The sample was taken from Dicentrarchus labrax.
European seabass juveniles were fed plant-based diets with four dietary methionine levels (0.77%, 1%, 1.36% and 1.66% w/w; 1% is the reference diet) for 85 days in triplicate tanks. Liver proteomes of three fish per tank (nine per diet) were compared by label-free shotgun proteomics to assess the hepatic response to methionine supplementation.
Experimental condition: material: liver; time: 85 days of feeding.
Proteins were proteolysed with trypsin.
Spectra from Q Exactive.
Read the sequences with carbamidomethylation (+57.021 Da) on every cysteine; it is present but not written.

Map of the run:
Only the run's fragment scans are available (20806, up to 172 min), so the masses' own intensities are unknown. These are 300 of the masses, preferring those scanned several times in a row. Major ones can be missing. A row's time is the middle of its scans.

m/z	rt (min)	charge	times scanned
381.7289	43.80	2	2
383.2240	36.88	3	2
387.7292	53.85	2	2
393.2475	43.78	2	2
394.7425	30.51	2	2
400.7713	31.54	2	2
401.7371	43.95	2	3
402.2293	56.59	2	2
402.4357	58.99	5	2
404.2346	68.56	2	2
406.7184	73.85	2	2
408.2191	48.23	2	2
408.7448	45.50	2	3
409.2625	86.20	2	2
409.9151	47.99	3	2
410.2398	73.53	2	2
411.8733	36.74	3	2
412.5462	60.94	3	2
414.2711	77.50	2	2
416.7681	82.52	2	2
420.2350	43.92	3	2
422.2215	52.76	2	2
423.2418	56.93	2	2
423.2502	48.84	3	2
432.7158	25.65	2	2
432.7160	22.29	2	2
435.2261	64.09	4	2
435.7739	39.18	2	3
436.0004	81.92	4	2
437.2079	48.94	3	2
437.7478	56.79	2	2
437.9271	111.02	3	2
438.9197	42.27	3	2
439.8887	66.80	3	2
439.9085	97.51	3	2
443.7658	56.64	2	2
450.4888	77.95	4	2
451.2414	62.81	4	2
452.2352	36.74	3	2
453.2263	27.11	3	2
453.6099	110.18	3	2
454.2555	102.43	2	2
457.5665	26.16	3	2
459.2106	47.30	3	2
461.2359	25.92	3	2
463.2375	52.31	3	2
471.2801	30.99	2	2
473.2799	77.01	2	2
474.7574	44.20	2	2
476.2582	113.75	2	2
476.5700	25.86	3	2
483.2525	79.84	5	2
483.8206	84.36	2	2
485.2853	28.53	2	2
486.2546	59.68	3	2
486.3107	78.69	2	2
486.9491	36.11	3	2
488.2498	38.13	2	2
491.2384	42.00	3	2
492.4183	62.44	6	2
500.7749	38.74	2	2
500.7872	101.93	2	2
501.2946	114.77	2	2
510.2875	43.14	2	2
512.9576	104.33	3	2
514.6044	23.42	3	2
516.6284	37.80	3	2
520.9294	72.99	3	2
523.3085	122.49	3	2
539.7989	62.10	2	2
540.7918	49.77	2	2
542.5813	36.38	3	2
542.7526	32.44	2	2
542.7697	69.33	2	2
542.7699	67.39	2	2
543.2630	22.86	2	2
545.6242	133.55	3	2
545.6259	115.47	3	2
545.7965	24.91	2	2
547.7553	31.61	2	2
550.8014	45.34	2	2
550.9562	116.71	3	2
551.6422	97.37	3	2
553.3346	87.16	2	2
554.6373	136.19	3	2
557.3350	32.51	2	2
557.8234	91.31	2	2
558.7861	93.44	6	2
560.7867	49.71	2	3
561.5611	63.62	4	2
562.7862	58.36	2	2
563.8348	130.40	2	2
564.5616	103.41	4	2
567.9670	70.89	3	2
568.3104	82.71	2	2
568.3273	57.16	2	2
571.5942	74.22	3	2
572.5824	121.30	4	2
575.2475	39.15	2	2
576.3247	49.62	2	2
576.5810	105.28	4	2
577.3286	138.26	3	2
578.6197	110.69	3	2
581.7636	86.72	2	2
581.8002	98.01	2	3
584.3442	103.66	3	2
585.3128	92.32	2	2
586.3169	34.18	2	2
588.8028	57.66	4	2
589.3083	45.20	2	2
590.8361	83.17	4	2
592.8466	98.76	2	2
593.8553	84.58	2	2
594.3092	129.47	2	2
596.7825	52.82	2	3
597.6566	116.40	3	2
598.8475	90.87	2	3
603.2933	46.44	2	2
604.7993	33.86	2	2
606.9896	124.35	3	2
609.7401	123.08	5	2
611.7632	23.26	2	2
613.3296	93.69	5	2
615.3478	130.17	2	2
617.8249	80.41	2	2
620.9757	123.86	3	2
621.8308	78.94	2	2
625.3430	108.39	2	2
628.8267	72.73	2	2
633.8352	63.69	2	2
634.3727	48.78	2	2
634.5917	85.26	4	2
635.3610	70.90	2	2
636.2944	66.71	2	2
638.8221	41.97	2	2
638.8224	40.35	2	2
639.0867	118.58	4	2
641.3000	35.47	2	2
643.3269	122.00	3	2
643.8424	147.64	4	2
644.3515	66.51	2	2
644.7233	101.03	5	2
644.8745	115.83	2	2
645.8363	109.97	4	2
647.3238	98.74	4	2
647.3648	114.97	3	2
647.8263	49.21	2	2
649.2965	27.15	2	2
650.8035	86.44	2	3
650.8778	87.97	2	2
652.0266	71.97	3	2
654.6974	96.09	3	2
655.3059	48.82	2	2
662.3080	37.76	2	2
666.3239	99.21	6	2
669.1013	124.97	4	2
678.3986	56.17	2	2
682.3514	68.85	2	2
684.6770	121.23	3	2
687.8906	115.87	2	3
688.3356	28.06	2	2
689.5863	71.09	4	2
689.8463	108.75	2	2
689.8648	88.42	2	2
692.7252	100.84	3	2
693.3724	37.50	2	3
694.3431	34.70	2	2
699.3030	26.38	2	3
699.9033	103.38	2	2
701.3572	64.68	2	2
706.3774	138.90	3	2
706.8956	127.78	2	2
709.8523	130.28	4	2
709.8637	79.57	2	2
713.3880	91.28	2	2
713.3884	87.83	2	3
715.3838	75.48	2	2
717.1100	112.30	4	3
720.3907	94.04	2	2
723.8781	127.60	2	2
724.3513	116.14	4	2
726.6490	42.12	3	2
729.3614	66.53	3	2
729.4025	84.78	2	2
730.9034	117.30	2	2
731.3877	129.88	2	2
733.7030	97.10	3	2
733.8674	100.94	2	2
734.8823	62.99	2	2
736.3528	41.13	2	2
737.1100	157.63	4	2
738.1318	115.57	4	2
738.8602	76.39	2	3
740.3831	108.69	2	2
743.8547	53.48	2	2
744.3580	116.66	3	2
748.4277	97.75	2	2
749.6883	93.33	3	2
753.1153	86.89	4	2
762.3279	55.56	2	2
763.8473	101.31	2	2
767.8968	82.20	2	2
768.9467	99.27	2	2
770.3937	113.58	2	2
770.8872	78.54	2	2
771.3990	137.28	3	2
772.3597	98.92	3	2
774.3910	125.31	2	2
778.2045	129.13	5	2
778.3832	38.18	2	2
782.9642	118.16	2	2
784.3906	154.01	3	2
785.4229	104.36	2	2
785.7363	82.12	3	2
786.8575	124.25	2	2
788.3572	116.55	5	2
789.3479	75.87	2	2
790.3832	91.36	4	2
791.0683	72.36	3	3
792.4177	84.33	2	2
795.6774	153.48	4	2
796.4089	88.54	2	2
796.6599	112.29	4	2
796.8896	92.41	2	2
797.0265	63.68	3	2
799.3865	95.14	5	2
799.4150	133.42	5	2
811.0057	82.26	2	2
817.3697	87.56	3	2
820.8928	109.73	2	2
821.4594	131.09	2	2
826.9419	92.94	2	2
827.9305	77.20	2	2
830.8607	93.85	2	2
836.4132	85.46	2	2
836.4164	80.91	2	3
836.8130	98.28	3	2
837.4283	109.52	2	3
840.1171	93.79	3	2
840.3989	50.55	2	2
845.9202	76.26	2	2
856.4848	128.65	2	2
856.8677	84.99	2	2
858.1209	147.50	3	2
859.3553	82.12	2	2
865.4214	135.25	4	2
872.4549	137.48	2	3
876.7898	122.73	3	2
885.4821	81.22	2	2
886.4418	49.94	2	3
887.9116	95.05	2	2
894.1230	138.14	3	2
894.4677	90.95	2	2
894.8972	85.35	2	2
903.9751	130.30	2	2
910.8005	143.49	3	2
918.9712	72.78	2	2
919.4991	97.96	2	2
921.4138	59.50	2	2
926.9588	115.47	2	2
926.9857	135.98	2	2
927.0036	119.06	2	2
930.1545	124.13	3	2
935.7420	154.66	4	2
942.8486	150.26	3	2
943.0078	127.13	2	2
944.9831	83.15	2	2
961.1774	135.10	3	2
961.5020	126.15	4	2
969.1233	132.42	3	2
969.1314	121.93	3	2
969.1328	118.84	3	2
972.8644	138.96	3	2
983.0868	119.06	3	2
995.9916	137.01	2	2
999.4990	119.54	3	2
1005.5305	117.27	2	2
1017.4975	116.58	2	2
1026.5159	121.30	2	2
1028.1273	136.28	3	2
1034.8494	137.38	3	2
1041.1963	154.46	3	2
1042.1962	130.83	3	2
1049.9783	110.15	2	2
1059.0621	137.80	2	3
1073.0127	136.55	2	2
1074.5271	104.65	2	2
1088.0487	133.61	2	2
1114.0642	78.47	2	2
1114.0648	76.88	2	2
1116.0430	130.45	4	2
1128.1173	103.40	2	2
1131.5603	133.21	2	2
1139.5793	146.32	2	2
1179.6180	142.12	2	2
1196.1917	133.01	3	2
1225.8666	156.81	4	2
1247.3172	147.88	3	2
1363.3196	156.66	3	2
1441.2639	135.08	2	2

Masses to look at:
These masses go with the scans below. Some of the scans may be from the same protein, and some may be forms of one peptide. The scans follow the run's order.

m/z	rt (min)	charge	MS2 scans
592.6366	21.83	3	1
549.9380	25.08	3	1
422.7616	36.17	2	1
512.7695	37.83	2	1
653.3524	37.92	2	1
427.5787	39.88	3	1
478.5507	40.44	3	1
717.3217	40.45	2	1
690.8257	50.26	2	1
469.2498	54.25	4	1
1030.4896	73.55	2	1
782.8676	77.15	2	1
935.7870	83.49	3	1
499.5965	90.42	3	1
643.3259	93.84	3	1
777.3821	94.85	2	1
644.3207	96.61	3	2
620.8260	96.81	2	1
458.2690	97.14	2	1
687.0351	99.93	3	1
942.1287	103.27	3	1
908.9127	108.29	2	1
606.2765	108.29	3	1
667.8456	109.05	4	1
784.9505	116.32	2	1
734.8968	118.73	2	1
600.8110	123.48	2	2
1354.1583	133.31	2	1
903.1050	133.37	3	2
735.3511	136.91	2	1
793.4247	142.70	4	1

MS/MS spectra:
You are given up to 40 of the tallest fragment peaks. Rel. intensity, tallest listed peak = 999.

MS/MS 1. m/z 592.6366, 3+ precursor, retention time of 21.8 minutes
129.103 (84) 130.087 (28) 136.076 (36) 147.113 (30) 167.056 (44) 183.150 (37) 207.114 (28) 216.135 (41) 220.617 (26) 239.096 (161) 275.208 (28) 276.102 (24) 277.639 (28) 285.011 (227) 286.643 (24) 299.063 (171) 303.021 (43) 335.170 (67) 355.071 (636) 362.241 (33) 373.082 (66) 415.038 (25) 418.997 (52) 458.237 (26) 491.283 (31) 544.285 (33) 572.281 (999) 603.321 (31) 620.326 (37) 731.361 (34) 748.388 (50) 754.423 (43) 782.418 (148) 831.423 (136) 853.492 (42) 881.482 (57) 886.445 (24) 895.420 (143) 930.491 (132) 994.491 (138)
Peaks accounted for: y1 = 147.113; y2 = 275.208; y3 = 362.241; y4 = 491.283; y5 = 620.326; y6 = 748.388; y7 = 895.420; y8 = 994.491; b4 = 458.237; b5 = 572.281; b5^2 = 286.643; b6^2 = 335.170; b7 = 782.418; b8 = 881.482; y1-H2O = 129.103; y1-NH3 = 130.087; y6-NH3 = 731.361; y7-CH4SO = 831.423; y8-CH4SO = 930.491; b4-H2O^2 = 220.617; b5-H2O^2 = 277.639; a5 = 544.285; a7 = 754.423; a8 = 853.492; int. SK = 216.135; int. M[Oxidation]Q = 276.102
Matches:
* REATNPLVM[Oxidation]QEESKK [99%]
Protein: Protein disulfide-isomerase (pdia3, A0A8C4DMZ4)

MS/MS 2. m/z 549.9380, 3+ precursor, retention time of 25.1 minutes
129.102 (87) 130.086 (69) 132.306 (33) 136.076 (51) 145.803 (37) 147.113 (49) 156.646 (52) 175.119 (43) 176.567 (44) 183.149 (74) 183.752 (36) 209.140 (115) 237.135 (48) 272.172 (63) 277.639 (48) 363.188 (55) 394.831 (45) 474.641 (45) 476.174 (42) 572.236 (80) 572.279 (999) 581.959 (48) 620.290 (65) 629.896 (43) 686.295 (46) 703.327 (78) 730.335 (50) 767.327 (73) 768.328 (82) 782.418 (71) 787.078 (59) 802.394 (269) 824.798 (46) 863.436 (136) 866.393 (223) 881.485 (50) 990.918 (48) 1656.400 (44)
Compared with scan 1, this peptide measures about 128.10 Da lighter. The peaks in common include scan 1's b5, b7, b8 and y1. Shifted by that mass: scan 1's y4 to 363.188 (y3 here), y6 to 620.290 (y5 here), y7 to 767.327 (y6 here), y8 to 866.393 (y7 here).
Peaks accounted for: y1 = 147.113; y3 = 363.188; y5 = 620.290; y6 = 767.327; y7 = 866.393; b5 = 572.279; b7 = 782.418; b8 = 881.485; y1-H2O = 129.102; y1-NH3 = 130.086; y6-CH4SO = 703.327; y7-CH4SO = 802.394; b5-H2O^2 = 277.639
Matches:
* REATNPLVM[Oxidation]QEESK [90%]
Protein: Protein disulfide-isomerase (pdia3, A0A8C4DMZ4)

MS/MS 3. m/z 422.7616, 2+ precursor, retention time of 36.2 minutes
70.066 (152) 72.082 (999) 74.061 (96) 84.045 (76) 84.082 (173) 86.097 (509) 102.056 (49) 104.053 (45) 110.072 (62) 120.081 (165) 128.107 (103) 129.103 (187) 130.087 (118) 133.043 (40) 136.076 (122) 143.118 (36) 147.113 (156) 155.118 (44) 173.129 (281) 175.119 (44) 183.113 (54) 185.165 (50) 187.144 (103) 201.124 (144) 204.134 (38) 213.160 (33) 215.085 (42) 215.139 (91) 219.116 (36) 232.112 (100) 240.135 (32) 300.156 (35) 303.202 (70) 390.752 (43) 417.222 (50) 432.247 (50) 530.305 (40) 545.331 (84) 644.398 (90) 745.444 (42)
Peaks accounted for: y1 = 147.113; y3 = 303.202; y4 = 432.247; y5 = 545.331; y6 = 644.398; y7 = 745.444; b2 = 201.124; y1-H2O = 129.103; y1-NH3 = 130.087; b2-H2O = 183.113; a2 = 173.129; int. VI-CO = 185.165; int. VI = 213.160; int. IEG = 300.156; immonium V = 72.082; immonium T = 74.061; immonium E-H2O = 84.045; immonium K-NH3 = 84.082; immonium L/I = 86.097; immonium E = 102.056
Matches:
* VTVIEGVK [99%]
Protein: Coiled-coil-helix-coiled-coil-helix domain containing 6b (A0A8C4DQD6)

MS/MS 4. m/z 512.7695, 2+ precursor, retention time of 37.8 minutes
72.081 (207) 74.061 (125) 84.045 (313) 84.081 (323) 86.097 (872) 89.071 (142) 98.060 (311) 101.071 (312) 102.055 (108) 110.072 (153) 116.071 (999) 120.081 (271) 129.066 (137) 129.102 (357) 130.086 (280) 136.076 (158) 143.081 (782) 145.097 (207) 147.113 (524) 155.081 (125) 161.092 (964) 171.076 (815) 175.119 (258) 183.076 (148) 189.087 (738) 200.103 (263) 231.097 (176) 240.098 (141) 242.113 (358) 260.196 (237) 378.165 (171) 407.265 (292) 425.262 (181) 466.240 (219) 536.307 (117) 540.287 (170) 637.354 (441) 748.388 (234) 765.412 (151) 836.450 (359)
Peaks accounted for: y1 = 147.113; y2 = 260.196; y3 = 407.265; y4 = 536.307; y5 = 637.354; y6 = 765.412; y7 = 836.450; b2 = 189.087; y1-H2O = 129.102; y1-NH3 = 130.086; y6-NH3 = 748.388; b2-H2O = 171.076; b3-H2O = 242.113; a2 = 161.092; int. AQ = 200.103; int. TE = 231.097; int. TEF = 378.165; immonium T = 74.061; immonium E-H2O = 84.045; immonium K-NH3 = 84.081; immonium L/I = 86.097; immonium Q = 101.071; immonium E = 102.055; immonium F = 120.081
Matches:
* STAQTEFLK [99%]
Protein: Protein disulfide-isomerase (pdia3, A0A8C4DMZ4)

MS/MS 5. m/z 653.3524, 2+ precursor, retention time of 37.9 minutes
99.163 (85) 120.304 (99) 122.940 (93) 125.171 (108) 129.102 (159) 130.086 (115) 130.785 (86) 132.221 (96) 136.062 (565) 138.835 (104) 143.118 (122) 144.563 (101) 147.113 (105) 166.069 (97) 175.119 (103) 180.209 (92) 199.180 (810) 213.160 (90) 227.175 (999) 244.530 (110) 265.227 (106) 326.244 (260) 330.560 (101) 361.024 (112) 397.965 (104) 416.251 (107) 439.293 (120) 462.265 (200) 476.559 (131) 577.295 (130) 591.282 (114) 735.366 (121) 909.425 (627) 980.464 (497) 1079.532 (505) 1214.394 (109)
Peaks accounted for: y1 = 175.119; y4 = 462.265; y5 = 577.295; y7 = 735.366; y9 = 909.425; y10 = 980.464; y11 = 1079.532; b2 = 227.175; b3 = 326.244; a2 = 199.180; int. LV = 213.160
Matches:
* ILVASSASDSTVR [99%]
Protein: Elongator complex protein 2 (elp2, A0A8C4I5D8)

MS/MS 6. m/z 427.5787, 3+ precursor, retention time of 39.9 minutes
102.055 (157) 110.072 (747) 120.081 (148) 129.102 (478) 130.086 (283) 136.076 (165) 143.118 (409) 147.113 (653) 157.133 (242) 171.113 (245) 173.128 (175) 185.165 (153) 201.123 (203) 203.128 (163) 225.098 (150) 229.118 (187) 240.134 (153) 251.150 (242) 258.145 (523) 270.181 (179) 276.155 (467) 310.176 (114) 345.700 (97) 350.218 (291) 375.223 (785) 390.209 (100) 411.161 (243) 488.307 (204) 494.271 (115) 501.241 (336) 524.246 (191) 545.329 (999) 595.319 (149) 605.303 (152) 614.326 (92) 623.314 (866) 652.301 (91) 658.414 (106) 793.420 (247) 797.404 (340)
Peaks accounted for: y1 = 147.113; y2 = 276.155; y3 = 375.223; y4 = 488.307; y5 = 545.329; y6 = 658.414; b3 = 350.218; b5 = 494.271; b6 = 623.314; b8 = 793.420; y1-H2O = 129.102; y1-NH3 = 130.086; y2-H2O = 258.145; b6-H2O = 605.303; a2 = 185.165; a6 = 595.319; int. LG-CO = 143.118; int. LG = 171.113; int. VE-CO = 201.123; int. HS = 225.098; int. VE = 229.118; int. LH = 251.150; int. GIV = 270.181; int. HSGE = 411.161; immonium E = 102.055; immonium H = 110.072
Matches:
* VLHSGELGIVEK [99%]
Protein: 3'(2'),5'-bisphosphate nucleotidase 1 (bpnt1, A0A8C4IBN7)

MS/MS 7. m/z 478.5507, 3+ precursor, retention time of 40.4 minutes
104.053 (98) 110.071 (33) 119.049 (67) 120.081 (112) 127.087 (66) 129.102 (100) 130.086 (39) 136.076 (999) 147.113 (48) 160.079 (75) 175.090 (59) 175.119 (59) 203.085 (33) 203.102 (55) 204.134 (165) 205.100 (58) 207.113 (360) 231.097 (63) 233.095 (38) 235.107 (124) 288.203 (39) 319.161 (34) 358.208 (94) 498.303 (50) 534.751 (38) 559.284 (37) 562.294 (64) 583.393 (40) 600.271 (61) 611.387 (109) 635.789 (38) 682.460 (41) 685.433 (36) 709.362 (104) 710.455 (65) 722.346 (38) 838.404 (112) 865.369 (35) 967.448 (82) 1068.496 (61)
Peaks accounted for: y1 = 147.113; y2 = 204.134; y3 = 319.161; y5 = 562.294; y6 = 709.362; y7 = 838.404; y8 = 967.448; y9 = 1068.496; y9^2 = 534.751; y10^2 = 600.271; y11^2 = 635.789; b2 = 235.107; y1-H2O = 129.102; y1-NH3 = 130.086; a2 = 207.113; int. AM-CO = 175.090; int. AM = 203.085; int. TE-CO = 203.102; int. MT-CO = 205.100; int. TE = 231.097; int. MT = 233.095; immonium M = 104.053; immonium F = 120.081; immonium Y = 136.076
Matches:
* YAMTEEFSRDGK [99%]
Protein: Protein disulfide-isomerase (pdia3, A0A8C4DMZ4)
Probable second peptide in the scan: LREVLVYNSPGGK/3 at m/z 477.94, with y4 = 358.208; b4 = 498.303; y6 = 559.284; b5 = 611.387; b6 = 710.455; y7 = 722.346

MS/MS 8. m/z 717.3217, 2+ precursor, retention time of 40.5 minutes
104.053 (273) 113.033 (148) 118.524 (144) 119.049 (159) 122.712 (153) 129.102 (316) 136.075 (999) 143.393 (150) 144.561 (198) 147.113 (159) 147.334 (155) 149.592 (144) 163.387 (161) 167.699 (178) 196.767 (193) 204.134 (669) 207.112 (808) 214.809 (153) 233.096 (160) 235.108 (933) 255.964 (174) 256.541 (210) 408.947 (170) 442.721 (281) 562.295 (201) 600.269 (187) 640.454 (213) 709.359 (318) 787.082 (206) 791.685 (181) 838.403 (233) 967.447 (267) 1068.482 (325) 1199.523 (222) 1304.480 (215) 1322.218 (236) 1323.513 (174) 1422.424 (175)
The same neutral mass as scan 7, in a different charge state and at about the same time. The peaks in common include scan 7's y1, y2, y5, y6, y7, y8, y9 and y10^2.
Peaks accounted for: y1 = 147.113; y2 = 204.134; y5 = 562.295; y6 = 709.359; y7 = 838.403; y8 = 967.447; y9 = 1068.482; y10 = 1199.523; y10^2 = 600.269; b2 = 235.108; y1-H2O = 129.102; a2 = 207.112; int. MT = 233.096; immonium M = 104.053; immonium Y = 136.075
Matches:
* YAMTEEFSRDGK [99%]
Protein: Protein disulfide-isomerase (pdia3, A0A8C4DMZ4)

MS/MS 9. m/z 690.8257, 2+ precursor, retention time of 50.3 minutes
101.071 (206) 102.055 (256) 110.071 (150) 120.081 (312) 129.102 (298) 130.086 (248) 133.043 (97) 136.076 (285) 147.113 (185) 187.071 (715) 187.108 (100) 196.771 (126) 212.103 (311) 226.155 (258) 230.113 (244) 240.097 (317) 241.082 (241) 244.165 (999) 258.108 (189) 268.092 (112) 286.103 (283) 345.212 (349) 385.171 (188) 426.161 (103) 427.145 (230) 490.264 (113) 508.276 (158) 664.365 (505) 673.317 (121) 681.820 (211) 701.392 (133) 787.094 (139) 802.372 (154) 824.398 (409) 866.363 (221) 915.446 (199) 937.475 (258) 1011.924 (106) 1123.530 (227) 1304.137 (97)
Peaks accounted for: y1 = 147.113; y2 = 244.165; y3 = 345.212; y4 = 508.276; y6 = 664.365; y7 = 824.398; y8 = 937.475; b2 = 258.108; y1-H2O = 129.102; y1-NH3 = 130.086; y2-H2O = 226.155; y4-H2O = 490.264; b2-H2O = 240.097; b2-NH3 = 241.082; b4-H2O = 426.161; b4-NH3 = 427.145; a1 = 101.071; a2 = 230.113; parent-H2O^2 = 681.820; int. EG = 187.071; immonium E = 102.055; immonium C(cam) = 133.043; immonium Y = 136.076
Matches:
* QEGELCGVYTPK [99%]
Protein: Insulin-like growth factor binding protein 2b (LOC127365606, A0A8C4IEX0)

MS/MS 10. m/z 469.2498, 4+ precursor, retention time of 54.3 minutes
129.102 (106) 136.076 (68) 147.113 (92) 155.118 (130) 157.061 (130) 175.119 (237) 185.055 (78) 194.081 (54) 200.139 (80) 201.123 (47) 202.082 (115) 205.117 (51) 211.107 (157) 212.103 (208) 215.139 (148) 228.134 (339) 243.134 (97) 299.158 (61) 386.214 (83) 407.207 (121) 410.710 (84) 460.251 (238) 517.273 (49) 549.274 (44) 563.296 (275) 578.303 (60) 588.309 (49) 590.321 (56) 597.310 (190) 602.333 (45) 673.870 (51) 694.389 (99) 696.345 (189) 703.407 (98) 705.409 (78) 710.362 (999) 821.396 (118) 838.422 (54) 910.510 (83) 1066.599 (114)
Peaks accounted for: no assignments
Matches: no reliable match

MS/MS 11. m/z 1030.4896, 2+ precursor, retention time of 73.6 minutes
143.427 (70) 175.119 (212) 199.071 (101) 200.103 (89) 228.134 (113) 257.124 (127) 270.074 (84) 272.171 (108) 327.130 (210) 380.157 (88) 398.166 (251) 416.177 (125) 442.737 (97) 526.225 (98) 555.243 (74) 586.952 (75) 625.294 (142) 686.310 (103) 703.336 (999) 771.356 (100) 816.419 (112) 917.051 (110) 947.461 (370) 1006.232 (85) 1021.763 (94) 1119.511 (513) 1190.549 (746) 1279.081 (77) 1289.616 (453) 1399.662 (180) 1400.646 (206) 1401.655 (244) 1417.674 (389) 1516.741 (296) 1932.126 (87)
Peaks accounted for: y1 = 175.119; y6 = 703.336; y7 = 816.419; y8 = 947.461; y10 = 1119.511; y11 = 1190.549; y12 = 1289.616; y13 = 1417.674; y14 = 1516.741; b5 = 416.177; b8 = 771.356; y6-NH3 = 686.310; y13-H2O = 1399.662; y13-NH3 = 1400.646; b2-H2O = 199.071; b4-H2O = 327.130; b5-H2O = 398.166; b6-H2O = 526.225; b7-H2O = 625.294; int. AQ = 200.103; int. QV = 228.134; int. GAQ = 257.124; y13-NH3 iso1 = 1401.655
Matches:
* ESAGAQVQVAGDMLPNSTER [99%]
Protein: Poly(rC) binding protein 2 (pcbp2, A0A8C4F4J9)

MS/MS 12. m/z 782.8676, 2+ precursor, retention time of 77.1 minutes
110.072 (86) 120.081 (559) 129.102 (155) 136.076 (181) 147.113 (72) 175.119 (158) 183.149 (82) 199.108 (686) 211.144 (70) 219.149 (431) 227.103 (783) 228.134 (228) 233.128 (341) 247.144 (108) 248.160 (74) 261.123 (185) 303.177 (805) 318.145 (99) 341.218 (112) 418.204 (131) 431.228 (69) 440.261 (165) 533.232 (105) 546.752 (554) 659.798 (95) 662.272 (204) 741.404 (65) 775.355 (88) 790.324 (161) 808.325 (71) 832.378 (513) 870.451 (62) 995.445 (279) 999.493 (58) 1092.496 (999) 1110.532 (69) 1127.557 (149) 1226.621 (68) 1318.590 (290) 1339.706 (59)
Peaks accounted for: y1 = 175.119; y2 = 303.177; y3 = 418.204; y4 = 533.232; y5 = 662.272; y6 = 775.355; y7 = 832.378; y8 = 995.445; y9 = 1092.496; y9^2 = 546.752; y11 = 1318.590; y11^2 = 659.798; b2 = 247.144; a2 = 219.149; int. PE-CO = 199.108; int. PE = 227.103; int. PY-CO = 233.128; int. PY = 261.123; int. PYG = 318.145; int. PYGL = 431.228; immonium F = 120.081; immonium Y = 136.076
Matches:
* FVPEPYGLEDDQR [99%]
Protein: Catenin (cadherin-associated protein), delta 1 (A0A8C4H626)

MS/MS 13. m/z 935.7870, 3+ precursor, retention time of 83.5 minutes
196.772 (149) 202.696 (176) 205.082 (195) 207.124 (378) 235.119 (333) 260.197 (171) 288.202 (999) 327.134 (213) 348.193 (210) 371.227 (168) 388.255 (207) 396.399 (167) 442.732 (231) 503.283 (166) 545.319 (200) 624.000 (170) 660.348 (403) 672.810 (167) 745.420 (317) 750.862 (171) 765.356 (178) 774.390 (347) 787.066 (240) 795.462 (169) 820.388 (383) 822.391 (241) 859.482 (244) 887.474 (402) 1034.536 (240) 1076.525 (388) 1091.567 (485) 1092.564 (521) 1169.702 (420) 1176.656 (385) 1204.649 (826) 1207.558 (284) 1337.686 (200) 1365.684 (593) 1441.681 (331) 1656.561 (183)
Peaks accounted for: y2 = 260.197; y3 = 388.255; y4 = 503.283; y6 = 745.420; y9 = 1076.525; y10 = 1207.558; y11^2 = 672.810; y12 = 1441.681; b4 = 545.319; b5 = 660.348; b6 = 774.390; b7 = 887.474; b8 = 1034.536; b9 = 1091.567; b10 = 1204.649; y3-NH3 = 371.227; a7 = 859.482; a10 = 1176.656; int. PH-CO = 207.124; int. PH = 235.119; b9 iso1 = 1092.564
Matches:
* RFIQDNIFGICPHMTDDNKDQLK [99%]
Protein: Protein disulfide-isomerase (pdia3, A0A8C4DMZ4)

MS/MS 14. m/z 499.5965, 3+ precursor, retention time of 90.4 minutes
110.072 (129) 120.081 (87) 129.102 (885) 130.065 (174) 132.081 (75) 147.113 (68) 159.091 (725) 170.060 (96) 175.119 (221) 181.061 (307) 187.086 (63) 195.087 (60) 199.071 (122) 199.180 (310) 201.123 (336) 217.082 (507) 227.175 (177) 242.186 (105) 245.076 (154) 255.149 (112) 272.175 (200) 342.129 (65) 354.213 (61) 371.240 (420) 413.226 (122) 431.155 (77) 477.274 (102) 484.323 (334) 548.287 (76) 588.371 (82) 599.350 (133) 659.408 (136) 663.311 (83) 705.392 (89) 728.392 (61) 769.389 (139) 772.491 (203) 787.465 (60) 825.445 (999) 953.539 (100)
Peaks accounted for: y1 = 175.119; y3 = 371.240; y4 = 484.323; y5 = 599.350; y6 = 728.392; y7 = 825.445; y7^2 = 413.226; y8 = 953.539; y8^2 = 477.274; b2 = 245.076; b3 = 431.155; b6 = 769.389; y3-NH3 = 354.213; a2 = 217.082; int. LK = 242.186; int. PED = 342.129; immonium W = 159.091
Matches:
* DEWLKPEDLPVR [99%]
Protein: Serine--tRNA ligase, cytoplasmic (sars1, A0A8P4GMJ5)

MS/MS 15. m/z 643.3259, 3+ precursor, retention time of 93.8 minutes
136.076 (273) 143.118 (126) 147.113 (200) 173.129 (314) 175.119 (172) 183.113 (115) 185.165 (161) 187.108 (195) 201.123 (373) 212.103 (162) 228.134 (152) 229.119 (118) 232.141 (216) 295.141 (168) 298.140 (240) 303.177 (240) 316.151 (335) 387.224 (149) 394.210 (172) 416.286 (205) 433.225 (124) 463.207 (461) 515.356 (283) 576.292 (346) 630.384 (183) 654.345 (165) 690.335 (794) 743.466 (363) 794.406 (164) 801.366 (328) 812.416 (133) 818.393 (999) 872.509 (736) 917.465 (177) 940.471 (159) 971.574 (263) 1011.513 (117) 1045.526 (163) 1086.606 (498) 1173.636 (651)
Peaks accounted for: y1 = 175.119; y2 = 232.141; y3 = 303.177; y4 = 463.207; y5 = 576.292; y6 = 690.335; y7 = 818.393; y8 = 917.465; y10 = 1045.526; b2 = 212.103; b6 = 654.345; b8 = 812.416; b10 = 940.471; b11 = 1011.513; y7-NH3 = 801.366; b3-H2O = 295.141; b4-H2O = 394.210; b8-H2O = 794.406; int. TV-CO = 173.129; int. TV-H2O = 183.113; int. TV = 201.123; int. VQ = 228.134
Matches:
* NPTVLEASAGAVQNLCAGR [99%]
Protein: Catenin (cadherin-associated protein), delta 1 (A0A8C4H626)

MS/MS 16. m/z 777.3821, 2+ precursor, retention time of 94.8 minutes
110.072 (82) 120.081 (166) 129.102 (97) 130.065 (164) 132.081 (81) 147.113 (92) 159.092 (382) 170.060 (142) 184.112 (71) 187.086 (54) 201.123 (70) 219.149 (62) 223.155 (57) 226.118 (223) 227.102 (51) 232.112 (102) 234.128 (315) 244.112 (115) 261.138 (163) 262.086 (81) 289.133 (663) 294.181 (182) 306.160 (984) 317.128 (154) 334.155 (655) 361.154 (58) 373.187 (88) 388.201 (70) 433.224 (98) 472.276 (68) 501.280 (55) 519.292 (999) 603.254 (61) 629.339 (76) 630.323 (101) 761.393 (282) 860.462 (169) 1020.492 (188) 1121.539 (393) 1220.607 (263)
Peaks accounted for: y1 = 147.113; y2 = 294.181; y4 = 519.292; y6 = 761.393; y7 = 860.462; y8 = 1020.492; y9 = 1121.539; y10 = 1220.607; b2 = 334.155; b3 = 433.224; y1-H2O = 129.102; y4-H2O = 501.280; y5-NH3 = 630.323; a2 = 306.160; int. VT = 201.123; int. QP = 226.118; int. TC = 262.086; int. VTC = 361.154; int. PQF = 373.187; immonium F = 120.081; immonium W = 159.092
Matches:
* WFVTCVNQPQFK [99%]
Protein: Eukaryotic translation elongation factor 1 gamma (eef1g, A0A8C4F435)

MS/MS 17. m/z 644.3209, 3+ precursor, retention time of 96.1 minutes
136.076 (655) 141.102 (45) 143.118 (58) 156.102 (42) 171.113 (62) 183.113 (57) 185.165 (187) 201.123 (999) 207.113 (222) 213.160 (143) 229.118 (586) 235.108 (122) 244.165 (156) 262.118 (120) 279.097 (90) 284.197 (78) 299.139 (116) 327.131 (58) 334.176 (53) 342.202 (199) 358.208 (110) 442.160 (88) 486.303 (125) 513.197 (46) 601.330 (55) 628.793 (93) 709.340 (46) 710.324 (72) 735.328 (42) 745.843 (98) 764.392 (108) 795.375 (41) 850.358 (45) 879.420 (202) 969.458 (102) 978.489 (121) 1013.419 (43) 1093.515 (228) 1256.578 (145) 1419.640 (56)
Peaks accounted for: y2 = 244.165; y3 = 358.208; y4 = 486.303; y5 = 601.330; y6 = 764.392; y7 = 879.420; y8 = 978.489; y9 = 1093.515; y10 = 1256.578; y10^2 = 628.793; y11 = 1419.640; y11^2 = 710.324; y12^2 = 745.843; y13^2 = 795.375; b2 = 229.118; b3 = 342.202; a2 = 201.123; int. VA-CO = 143.118; int. VA = 171.113; int. LV-CO = 185.165; int. AY-CO = 207.113; int. LV = 213.160; int. AY = 235.108; int. YD = 279.097; int. LVA = 284.197; int. YY-CO = 299.139; int. YY = 327.131; int. VAY = 334.176; int. YYD = 442.160; int. AYYD = 513.197; immonium Y = 136.076
Matches:
* DLLVAYYDVDYDKNPK [99%]
Protein: Protein disulfide-isomerase (pdia3, A0A8C4DMZ4)

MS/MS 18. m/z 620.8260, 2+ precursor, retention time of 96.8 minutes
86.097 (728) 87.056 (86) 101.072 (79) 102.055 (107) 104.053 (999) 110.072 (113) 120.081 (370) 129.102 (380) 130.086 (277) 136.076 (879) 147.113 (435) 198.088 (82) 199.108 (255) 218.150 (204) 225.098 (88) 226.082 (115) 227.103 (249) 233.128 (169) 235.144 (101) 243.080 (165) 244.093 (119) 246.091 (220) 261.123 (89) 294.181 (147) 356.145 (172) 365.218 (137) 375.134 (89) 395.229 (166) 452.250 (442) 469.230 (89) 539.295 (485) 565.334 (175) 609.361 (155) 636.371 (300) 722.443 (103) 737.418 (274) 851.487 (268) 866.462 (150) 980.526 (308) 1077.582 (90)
Peaks accounted for: y1 = 147.113; y2 = 294.181; y3 = 395.229; y5 = 609.361; y6 = 722.443; y7 = 851.487; y8 = 980.526; y9 = 1077.582; y9^2 = 539.295; b2 = 261.123; y1-H2O = 129.102; y1-NH3 = 130.086; a2 = 233.128; int. PE-CO = 199.108; int. PE = 227.103; int. PEE = 356.145; int. PEEL = 469.230; immonium L/I = 86.097; immonium E = 102.055; immonium F = 120.081; immonium Y = 136.076
Matches:
* YPEELTLTFK [99%]
Protein: Eukaryotic translation elongation factor 1 gamma (eef1g, A0A8C4F435)

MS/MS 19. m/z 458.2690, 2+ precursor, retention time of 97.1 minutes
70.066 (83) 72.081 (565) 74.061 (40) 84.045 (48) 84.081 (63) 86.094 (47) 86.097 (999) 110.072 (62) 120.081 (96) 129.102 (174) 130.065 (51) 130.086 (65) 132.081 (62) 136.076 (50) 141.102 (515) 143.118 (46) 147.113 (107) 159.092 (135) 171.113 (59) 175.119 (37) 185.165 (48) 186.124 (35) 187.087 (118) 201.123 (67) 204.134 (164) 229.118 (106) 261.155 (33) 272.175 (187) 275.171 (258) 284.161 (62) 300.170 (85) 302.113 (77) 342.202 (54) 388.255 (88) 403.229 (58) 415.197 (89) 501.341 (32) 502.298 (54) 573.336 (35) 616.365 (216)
Peaks accounted for: y1 = 147.113; y2 = 204.134; y3 = 275.171; y4 = 388.255; y5 = 501.341; y6 = 616.365; b2 = 300.170; b3 = 415.197; y1-H2O = 129.102; y1-NH3 = 130.086; y2-H2O = 186.124; a2 = 272.175; int. DL-CO = 201.123; int. DL = 229.118; int. WD = 302.113; int. DLI = 342.202; immonium K-NH3 = 84.081; immonium L/I = 86.097; immonium W = 159.092
Matches:
* LWDLIAGK [99%]
Protein: Pleiotropic regulator 1 (plrg1, A0A8C4INM6)

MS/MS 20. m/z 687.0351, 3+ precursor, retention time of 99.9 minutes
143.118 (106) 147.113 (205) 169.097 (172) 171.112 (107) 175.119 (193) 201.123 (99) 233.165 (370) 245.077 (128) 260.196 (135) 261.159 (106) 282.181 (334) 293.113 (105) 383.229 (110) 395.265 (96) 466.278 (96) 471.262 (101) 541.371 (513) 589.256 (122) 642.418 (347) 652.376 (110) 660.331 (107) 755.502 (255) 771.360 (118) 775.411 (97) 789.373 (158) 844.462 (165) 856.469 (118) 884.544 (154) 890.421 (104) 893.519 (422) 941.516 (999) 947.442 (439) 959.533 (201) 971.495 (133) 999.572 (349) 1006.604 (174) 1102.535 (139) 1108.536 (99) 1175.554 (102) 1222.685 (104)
Peaks accounted for: y1 = 147.113; y2 = 260.196; y5 = 541.371; y6 = 642.418; y7 = 755.502; y8 = 884.544; y9 = 999.572; b5 = 589.256; b7 = 789.373; b8 = 890.421; b9 = 947.442; b11 = 1175.554; b7-H2O = 771.360; int. PAL = 282.181; int. LTPA = 383.229; int. PALI = 395.265
Matches:
* ERESSVTTGLDELTPALIK [99%]
Protein: Coiled-coil-helix-coiled-coil-helix domain containing 6b (A0A8C4DQD6)

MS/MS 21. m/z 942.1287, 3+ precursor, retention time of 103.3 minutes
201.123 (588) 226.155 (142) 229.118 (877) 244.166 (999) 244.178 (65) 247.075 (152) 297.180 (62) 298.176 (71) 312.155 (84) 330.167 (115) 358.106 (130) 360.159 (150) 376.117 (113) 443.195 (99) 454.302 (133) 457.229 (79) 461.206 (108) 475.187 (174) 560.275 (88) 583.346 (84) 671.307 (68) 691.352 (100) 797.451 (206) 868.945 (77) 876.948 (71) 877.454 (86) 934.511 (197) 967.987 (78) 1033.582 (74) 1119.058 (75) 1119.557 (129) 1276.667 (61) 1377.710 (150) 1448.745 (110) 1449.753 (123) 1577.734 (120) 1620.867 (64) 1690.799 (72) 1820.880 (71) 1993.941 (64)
Peaks accounted for: y2 = 244.166; y4 = 454.302; y8 = 797.451; y9 = 934.511; y10 = 1033.582; y12 = 1276.667; y13 = 1377.710; y14 = 1448.745; y17 = 1820.880; y21^2 = 1119.058; b2 = 229.118; b3 = 360.159; b4 = 475.187; y2-H2O = 226.155; b6-H2O = 671.307; a2 = 201.123; int. MD = 247.075; int. DLT-H2O = 312.155; int. DLT = 330.167; int. EMD-H2O = 358.106; int. EMD = 376.117; int. MDLT = 461.206; y21^2 iso1 = 1119.557; y14 iso1 = 1449.753
Matches:
* VEMDLTTTLDQEATNEVHGTANPIPK [99%]
Protein: Insulin-like growth factor binding protein 2b (LOC127365606, A0A8C4IEX0)

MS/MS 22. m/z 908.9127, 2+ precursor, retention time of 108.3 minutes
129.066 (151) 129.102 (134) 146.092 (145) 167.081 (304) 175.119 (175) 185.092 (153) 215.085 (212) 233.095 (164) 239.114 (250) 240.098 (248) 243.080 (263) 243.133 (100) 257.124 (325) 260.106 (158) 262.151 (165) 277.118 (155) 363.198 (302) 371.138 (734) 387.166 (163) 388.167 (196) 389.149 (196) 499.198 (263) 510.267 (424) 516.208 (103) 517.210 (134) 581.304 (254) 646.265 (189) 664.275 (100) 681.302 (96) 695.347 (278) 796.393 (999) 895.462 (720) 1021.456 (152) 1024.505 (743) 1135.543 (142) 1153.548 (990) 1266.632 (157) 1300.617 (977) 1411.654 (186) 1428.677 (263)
Peaks accounted for: y1 = 175.119; y2 = 262.151; y3 = 363.198; y4 = 510.267; y5 = 581.304; y6 = 695.347; y7 = 796.393; y8 = 895.462; y9 = 1024.505; y10 = 1153.548; y11 = 1300.617; y12 = 1428.677; b3 = 389.149; b4 = 517.210; b5 = 664.275; y10-H2O = 1135.543; y12-NH3 = 1411.654; b2-H2O = 243.080; b3-H2O = 371.138; b4-H2O = 499.198; b5-H2O = 646.265; a2 = 233.095; int. QQ = 257.124; int. MQ = 260.106; int. FE = 277.118; int. MQQ = 388.167
Matches:
* EMQQFEEVTNAFTSR [99%]
Protein: NADH dehydrogenase [ubiquinone] 1 beta subcomplex subunit 10 (ndufb10, A0A8C4ETK5)

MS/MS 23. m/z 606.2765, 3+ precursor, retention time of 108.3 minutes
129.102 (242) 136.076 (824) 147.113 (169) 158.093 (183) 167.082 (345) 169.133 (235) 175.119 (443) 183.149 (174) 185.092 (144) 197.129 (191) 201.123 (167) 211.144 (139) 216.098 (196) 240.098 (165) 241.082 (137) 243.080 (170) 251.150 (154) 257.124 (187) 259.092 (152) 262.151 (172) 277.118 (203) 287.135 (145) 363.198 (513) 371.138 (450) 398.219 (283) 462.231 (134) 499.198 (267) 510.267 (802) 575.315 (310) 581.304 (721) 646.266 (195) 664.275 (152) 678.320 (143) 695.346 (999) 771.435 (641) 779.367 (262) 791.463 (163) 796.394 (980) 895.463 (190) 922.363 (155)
The same neutral mass as scan 22, in a different charge state and at about the same time. Recurring here: that scan's y1, y2, y3, y4, y5, y6, y7 and y8.
Peaks accounted for: y1 = 175.119; y2 = 262.151; y3 = 363.198; y4 = 510.267; y5 = 581.304; y6 = 695.346; y7 = 796.394; y8 = 895.463; b5 = 664.275; b7 = 922.363; y1-NH3 = 158.093; y6-NH3 = 678.320; y7-NH3 = 779.367; b2-H2O = 243.080; b3-H2O = 371.138; b4-H2O = 499.198; b5-H2O = 646.266; int. VT = 201.123; int. TN = 216.098; int. EE-H2O = 241.082; int. QQ = 257.124; int. EE = 259.092; int. FE = 277.118; int. TNA = 287.135
Matches:
* EMQQFEEVTNAFTSR [99%]
Protein: NADH dehydrogenase [ubiquinone] 1 beta subcomplex subunit 10 (ndufb10, A0A8C4ETK5)

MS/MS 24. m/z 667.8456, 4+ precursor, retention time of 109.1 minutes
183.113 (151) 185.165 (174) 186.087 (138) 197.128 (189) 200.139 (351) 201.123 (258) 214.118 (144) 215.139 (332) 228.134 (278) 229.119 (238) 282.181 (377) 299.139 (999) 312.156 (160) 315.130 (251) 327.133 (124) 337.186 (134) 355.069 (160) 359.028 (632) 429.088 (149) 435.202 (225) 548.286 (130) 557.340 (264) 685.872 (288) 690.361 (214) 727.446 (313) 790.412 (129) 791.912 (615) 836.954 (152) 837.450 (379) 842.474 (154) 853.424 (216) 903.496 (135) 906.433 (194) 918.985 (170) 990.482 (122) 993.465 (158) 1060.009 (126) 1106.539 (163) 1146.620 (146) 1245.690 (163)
Peaks accounted for: y5 = 548.286; y7 = 690.361; y8 = 853.424; y9 = 990.482; b15^2 = 790.412
Matches:
* GIPALVSMLDNPNKEVHYAACGALK [60%]
* ELSVQLGMLDPDERDKDGLPLTAR [15%]
The fragments do not clearly separate these candidates.
Protein: Catenin (cadherin-associated protein), delta 1 (A0A8C4H626), if the peptide is right

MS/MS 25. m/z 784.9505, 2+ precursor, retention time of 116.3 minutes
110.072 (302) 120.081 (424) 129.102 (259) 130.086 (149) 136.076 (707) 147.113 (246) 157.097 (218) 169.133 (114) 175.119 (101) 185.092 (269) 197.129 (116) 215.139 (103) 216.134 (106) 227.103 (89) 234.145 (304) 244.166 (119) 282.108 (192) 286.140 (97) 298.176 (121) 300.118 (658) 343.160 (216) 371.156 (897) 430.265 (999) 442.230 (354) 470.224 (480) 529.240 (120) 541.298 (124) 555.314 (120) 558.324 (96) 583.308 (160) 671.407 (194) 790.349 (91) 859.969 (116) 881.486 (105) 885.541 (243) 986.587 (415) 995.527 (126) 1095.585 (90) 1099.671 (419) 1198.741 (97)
Peaks accounted for: y1 = 147.113; y2 = 234.145; y4 = 430.265; y5 = 558.324; y6 = 671.407; y8 = 885.541; y9 = 986.587; y10 = 1099.671; y11 = 1198.741; b2 = 185.092; b3 = 300.118; b4 = 371.156; b5 = 470.224; b6 = 583.308; y1-H2O = 129.102; y1-NH3 = 130.086; y2-H2O = 216.134; y5-NH3 = 541.298; b3-H2O = 282.108; a2 = 157.097; a4 = 343.160; a5 = 442.230; a6 = 555.314; int. PV-CO = 169.133; int. PV = 197.129; int. LT = 215.139; int. DAV = 286.140
Matches:
* PSDAVLTTLLQPVSK [99%]
Protein: Adenylyl cyclase-associated protein (cap1, A0A8C4HAI2)

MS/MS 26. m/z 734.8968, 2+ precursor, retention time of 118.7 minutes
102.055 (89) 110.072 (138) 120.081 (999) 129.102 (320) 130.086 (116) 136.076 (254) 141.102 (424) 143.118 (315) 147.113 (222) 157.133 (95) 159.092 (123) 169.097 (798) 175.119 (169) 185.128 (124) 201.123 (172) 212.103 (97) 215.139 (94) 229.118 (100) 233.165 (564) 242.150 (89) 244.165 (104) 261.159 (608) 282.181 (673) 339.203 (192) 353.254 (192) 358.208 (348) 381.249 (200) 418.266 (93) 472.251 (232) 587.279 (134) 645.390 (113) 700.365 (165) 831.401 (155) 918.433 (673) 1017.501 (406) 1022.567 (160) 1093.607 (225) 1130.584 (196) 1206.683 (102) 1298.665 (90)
Peaks accounted for: y1 = 147.113; y2 = 261.159; y3 = 358.208; y4 = 472.251; y5 = 587.279; y6 = 700.365; y7 = 831.401; y8 = 918.433; y9 = 1017.501; y10 = 1130.584; y12 = 1298.665; b4 = 339.203; y1-H2O = 129.102; y1-NH3 = 130.086; a2 = 143.118; int. IPA = 282.181; int. PALV = 381.249
Matches:
* GIPALVSMLDNPNK [99%]
Protein: Catenin (cadherin-associated protein), delta 1 (A0A8C4H626)

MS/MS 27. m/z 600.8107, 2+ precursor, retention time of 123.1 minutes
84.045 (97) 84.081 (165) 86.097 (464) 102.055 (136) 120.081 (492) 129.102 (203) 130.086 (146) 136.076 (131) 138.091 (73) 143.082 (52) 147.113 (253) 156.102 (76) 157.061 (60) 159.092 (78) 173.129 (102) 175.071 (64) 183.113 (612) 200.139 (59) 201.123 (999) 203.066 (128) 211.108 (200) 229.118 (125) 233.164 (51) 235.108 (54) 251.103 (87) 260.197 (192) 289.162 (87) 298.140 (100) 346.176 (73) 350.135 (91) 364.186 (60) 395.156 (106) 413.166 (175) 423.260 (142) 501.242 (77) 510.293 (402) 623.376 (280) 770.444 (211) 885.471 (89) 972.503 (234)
Peaks accounted for: y1 = 147.113; y2 = 260.197; y3 = 423.260; y4 = 510.293; y5 = 623.376; y6 = 770.444; y7 = 885.471; y8 = 972.503; b2 = 229.118; y1-H2O = 129.102; y1-NH3 = 130.086; b2-H2O = 211.108; b3-H2O = 298.140; b4-H2O = 413.166; a1 = 102.055; a2 = 201.123; int. SD-CO = 175.071; int. SD = 203.066; int. SY = 251.103; int. LSY-H2O = 346.176; int. SDF = 350.135; int. LSY = 364.186; immonium E-H2O = 84.045; immonium K-NH3 = 84.081; immonium L/I = 86.097; immonium F = 120.081; immonium Y = 136.076
Matches:
* EVSDFLSYLK [99%]
Protein: Protein disulfide-isomerase (pdia3, A0A8C4DMZ4)

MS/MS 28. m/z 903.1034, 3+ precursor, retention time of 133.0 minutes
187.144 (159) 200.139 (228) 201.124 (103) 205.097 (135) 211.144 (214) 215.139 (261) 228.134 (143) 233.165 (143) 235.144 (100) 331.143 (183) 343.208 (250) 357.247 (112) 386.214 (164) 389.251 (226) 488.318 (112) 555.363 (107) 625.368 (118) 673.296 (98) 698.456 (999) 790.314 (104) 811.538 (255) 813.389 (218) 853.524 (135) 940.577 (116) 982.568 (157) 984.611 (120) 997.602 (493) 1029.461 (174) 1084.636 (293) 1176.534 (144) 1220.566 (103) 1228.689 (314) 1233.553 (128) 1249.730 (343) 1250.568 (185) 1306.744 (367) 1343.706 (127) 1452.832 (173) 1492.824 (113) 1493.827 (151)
Peaks accounted for: y3 = 389.251; y4 = 488.318; y6 = 698.456; y7 = 811.538; y8 = 940.577; y9 = 997.602; y10 = 1084.636; y12 = 1228.689; y13 = 1343.706; b2 = 228.134; b7 = 813.389; b9 = 1029.461; b10 = 1176.534; b11 = 1233.553; a2 = 200.139; int. TI-CO = 187.144; int. VT = 201.124; int. FG = 205.097; int. LP = 211.144; int. TI = 215.139
Matches:
* NIFSHDVSEFGMDGSSGELPLVTIR [99%]
Protein: Protein disulfide-isomerase (pdia3, A0A8C4DMZ4)

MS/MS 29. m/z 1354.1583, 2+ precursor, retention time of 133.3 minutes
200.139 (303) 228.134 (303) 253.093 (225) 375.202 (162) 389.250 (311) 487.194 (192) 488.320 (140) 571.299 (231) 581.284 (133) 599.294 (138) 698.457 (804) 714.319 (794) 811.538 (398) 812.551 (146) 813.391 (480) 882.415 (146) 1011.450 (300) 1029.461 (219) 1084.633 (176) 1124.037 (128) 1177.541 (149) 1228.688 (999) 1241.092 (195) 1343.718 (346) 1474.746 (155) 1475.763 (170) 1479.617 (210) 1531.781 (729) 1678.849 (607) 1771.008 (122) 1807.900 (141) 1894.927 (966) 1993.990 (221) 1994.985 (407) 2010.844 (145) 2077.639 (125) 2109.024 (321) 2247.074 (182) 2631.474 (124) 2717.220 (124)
Same neutral mass as scan 28, at another charge and at about the same time. Shared peaks include scan 28's b9, y3, y4, y6, y7, y10, y12 and y13.
Peaks accounted for: y3 = 389.250; y4 = 488.320; y6 = 698.457; y7 = 811.538; y10 = 1084.633; y12 = 1228.688; y13 = 1343.718; y14 = 1474.746; y15 = 1531.781; y16 = 1678.849; y17 = 1807.900; y18 = 1894.927; y19 = 1993.990; y20 = 2109.024; b2 = 228.134; b3 = 375.202; b5 = 599.294; b6 = 714.319; b7 = 813.391; b9 = 1029.461; b13 = 1479.617; b5-H2O = 581.284; b8-H2O = 882.415; b9-H2O = 1011.450; a2 = 200.139; a5 = 571.299; int. HD = 253.093; int. FSHD = 487.194; y19 iso1 = 1994.985
Matches:
* NIFSHDVSEFGMDGSSGELPLVTIR [99%]
Protein: Protein disulfide-isomerase (pdia3, A0A8C4DMZ4)

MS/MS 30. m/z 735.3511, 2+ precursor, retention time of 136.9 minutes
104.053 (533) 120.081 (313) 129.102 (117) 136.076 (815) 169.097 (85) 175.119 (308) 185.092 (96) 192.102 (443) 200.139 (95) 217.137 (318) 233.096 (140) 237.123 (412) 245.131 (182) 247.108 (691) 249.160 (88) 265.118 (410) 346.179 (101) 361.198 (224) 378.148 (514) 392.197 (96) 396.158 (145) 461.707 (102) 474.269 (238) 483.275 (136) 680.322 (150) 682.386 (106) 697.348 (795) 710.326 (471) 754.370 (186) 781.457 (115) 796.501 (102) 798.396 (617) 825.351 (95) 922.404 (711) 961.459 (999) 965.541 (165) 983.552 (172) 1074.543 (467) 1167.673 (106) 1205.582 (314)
Peaks accounted for: y1 = 175.119; y5 = 697.348; y6 = 798.396; y7 = 961.459; y8 = 1074.543; y9 = 1205.582; b2 = 265.118; b3 = 396.158; y5-NH3 = 680.322; b2-H2O = 247.108; b3-H2O = 378.148; a2 = 237.123; int. ML-CO = 217.137; int. TM = 233.096; int. ML = 245.131; int. TML = 346.179; int. PFF = 392.197; immonium M = 104.053; immonium F = 120.081; immonium Y = 136.076
Matches:
* YTMLYTPFFMR [99%]
Protein: Serine--tRNA ligase, cytoplasmic (sars1, A0A8P4GMJ5)

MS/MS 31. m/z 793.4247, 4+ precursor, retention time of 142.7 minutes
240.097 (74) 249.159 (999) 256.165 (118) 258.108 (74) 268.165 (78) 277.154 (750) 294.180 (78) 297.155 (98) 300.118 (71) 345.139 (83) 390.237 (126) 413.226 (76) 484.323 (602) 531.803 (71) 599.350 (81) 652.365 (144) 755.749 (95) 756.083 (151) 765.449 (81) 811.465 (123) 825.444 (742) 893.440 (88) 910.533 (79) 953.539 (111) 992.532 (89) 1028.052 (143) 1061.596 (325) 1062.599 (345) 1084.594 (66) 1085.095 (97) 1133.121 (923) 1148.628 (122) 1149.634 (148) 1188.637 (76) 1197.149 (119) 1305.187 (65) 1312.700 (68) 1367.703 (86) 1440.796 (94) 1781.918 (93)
Compared with scan 14, the neutral mass is about 1673.90 Da heavier. Recurring here: scan 14's y4, y5, y7, y7^2 and y8.
Peaks accounted for: y4 = 484.323; y5 = 599.350; y7 = 825.444; y7^2 = 413.226; y8 = 953.539; y16^2 = 992.532; y17^2 = 1028.052; y18^2 = 1084.594; y19^2 = 1133.121; y19^3 = 755.749; y20^2 = 1197.149; y22^2 = 1305.187; b2 = 277.154; b3 = 390.237; y20-NH3^2 = 1188.637; a2 = 249.159; int. EQ-H2O = 240.097; int. EQ = 258.108; int. SEQ = 345.139; y19^3 iso1 = 756.083; y18^2 iso1 = 1085.095
Matches:
* YLIATSEQPIAAFLRDEWLKPEDLPVR [90%]
Protein: Serine--tRNA ligase, cytoplasmic (sars1, A0A8P4GMJ5)
Probable second peptide in the scan: IAALQSAGVVVSMSPAQLGSTIFK/3 at m/z 792.44, with b3 = 256.165; y2 = 294.180; y6 = 652.365; y7 = 765.449; b9 = 811.465; b10 = 910.533; y10 = 1061.596; y11 = 1148.628

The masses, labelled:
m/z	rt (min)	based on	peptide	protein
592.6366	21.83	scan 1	REATNPLVM[Oxidation]QEESKK	pdia3
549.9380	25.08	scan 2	REATNPLVM[Oxidation]QEESK	pdia3
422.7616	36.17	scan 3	VTVIEGVK	Coiled-coil-helix-coiled-coil-helix domain containing 6b (A0A8C4DQD6)
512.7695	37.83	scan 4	STAQTEFLK	pdia3
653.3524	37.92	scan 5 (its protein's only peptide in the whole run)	ILVASSASDSTVR	elp2 (rests on one peptide)
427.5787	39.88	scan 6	VLHSGELGIVEK	bpnt1
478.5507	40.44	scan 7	YAMTEEFSRDGK	pdia3
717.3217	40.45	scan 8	YAMTEEFSRDGK	pdia3
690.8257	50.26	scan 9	QEGELCGVYTPK	Insulin-like growth factor binding protein 2b (A0A8C4IEX0)
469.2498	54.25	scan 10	no label	-
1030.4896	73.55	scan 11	ESAGAQVQVAGDMLPNSTER	pcbp2
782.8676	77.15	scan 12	FVPEPYGLEDDQR	Catenin (cadherin-associated protein), delta 1 (A0A8C4H626)
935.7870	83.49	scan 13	RFIQDNIFGICPHMTDDNKDQLK	pdia3
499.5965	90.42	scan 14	DEWLKPEDLPVR	sars1
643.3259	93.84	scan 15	NPTVLEASAGAVQNLCAGR	Catenin (cadherin-associated protein), delta 1 (A0A8C4H626)
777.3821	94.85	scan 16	WFVTCVNQPQFK	eef1g
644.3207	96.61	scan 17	DLLVAYYDVDYDKNPK	pdia3
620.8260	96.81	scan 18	YPEELTLTFK	eef1g
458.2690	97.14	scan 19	LWDLIAGK	plrg1
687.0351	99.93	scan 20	ERESSVTTGLDELTPALIK	Coiled-coil-helix-coiled-coil-helix domain containing 6b (A0A8C4DQD6)
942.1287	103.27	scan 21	VEMDLTTTLDQEATNEVHGTANPIPK	Insulin-like growth factor binding protein 2b (A0A8C4IEX0)
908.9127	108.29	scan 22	EMQQFEEVTNAFTSR	ndufb10
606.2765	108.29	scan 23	EMQQFEEVTNAFTSR	ndufb10
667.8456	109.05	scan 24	GIPALVSMLDNPNKEVHYAACGALK (uncertain)	Catenin (cadherin-associated protein), delta 1 (A0A8C4H626), if the peptide is right
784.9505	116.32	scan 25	PSDAVLTTLLQPVSK	cap1
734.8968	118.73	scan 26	GIPALVSMLDNPNK	Catenin (cadherin-associated protein), delta 1 (A0A8C4H626)
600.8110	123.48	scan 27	EVSDFLSYLK	pdia3
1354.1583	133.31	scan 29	NIFSHDVSEFGMDGSSGELPLVTIR	pdia3
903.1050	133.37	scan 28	NIFSHDVSEFGMDGSSGELPLVTIR	pdia3
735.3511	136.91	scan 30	YTMLYTPFFMR	sars1
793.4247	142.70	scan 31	YLIATSEQPIAAFLRDEWLKPEDLPVR	sars1

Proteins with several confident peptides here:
- Scans 1, 2, 4, 7, 8, 13, 17, 27, 28 and 29: 8 peptides of Protein disulfide-isomerase (pdia3, A0A8C4DMZ4). These scans cover residues 162-170, 231-253, 256-271, 302-326, 333-344 and 469-493 of its 508 residues.
- Scans 3 and 20: 2 peptides of Coiled-coil-helix-coiled-coil-helix domain containing 6b (A0A8C4DQD6). These scans cover residues 21-28 and 98-116 of its 242 residues.
- Scans 9 and 21: 2 peptides of Insulin-like growth factor binding protein 2b (LOC127365606, A0A8C4IEX0). These scans cover residues 64-75 and 106-131 of its 268 residues.
- Scans 12, 15 and 26: 3 peptides of Catenin (cadherin-associated protein), delta 1 (A0A8C4H626). These scans cover residues 256-268, 399-412 and 673-691 of its 934 residues. Scan 24 may belong here too.
- Scans 14, 30 and 31: 3 peptides of Serine--tRNA ligase, cytoplasmic (sars1, A0A8P4GMJ5). These scans cover residues 225-235 and 272-298 of its 521 residues.
- Scans 16 and 18: 2 peptides of Eukaryotic translation elongation factor 1 gamma (eef1g, A0A8C4F435). These scans cover residues 190-201 and 331-340 of its 440 residues.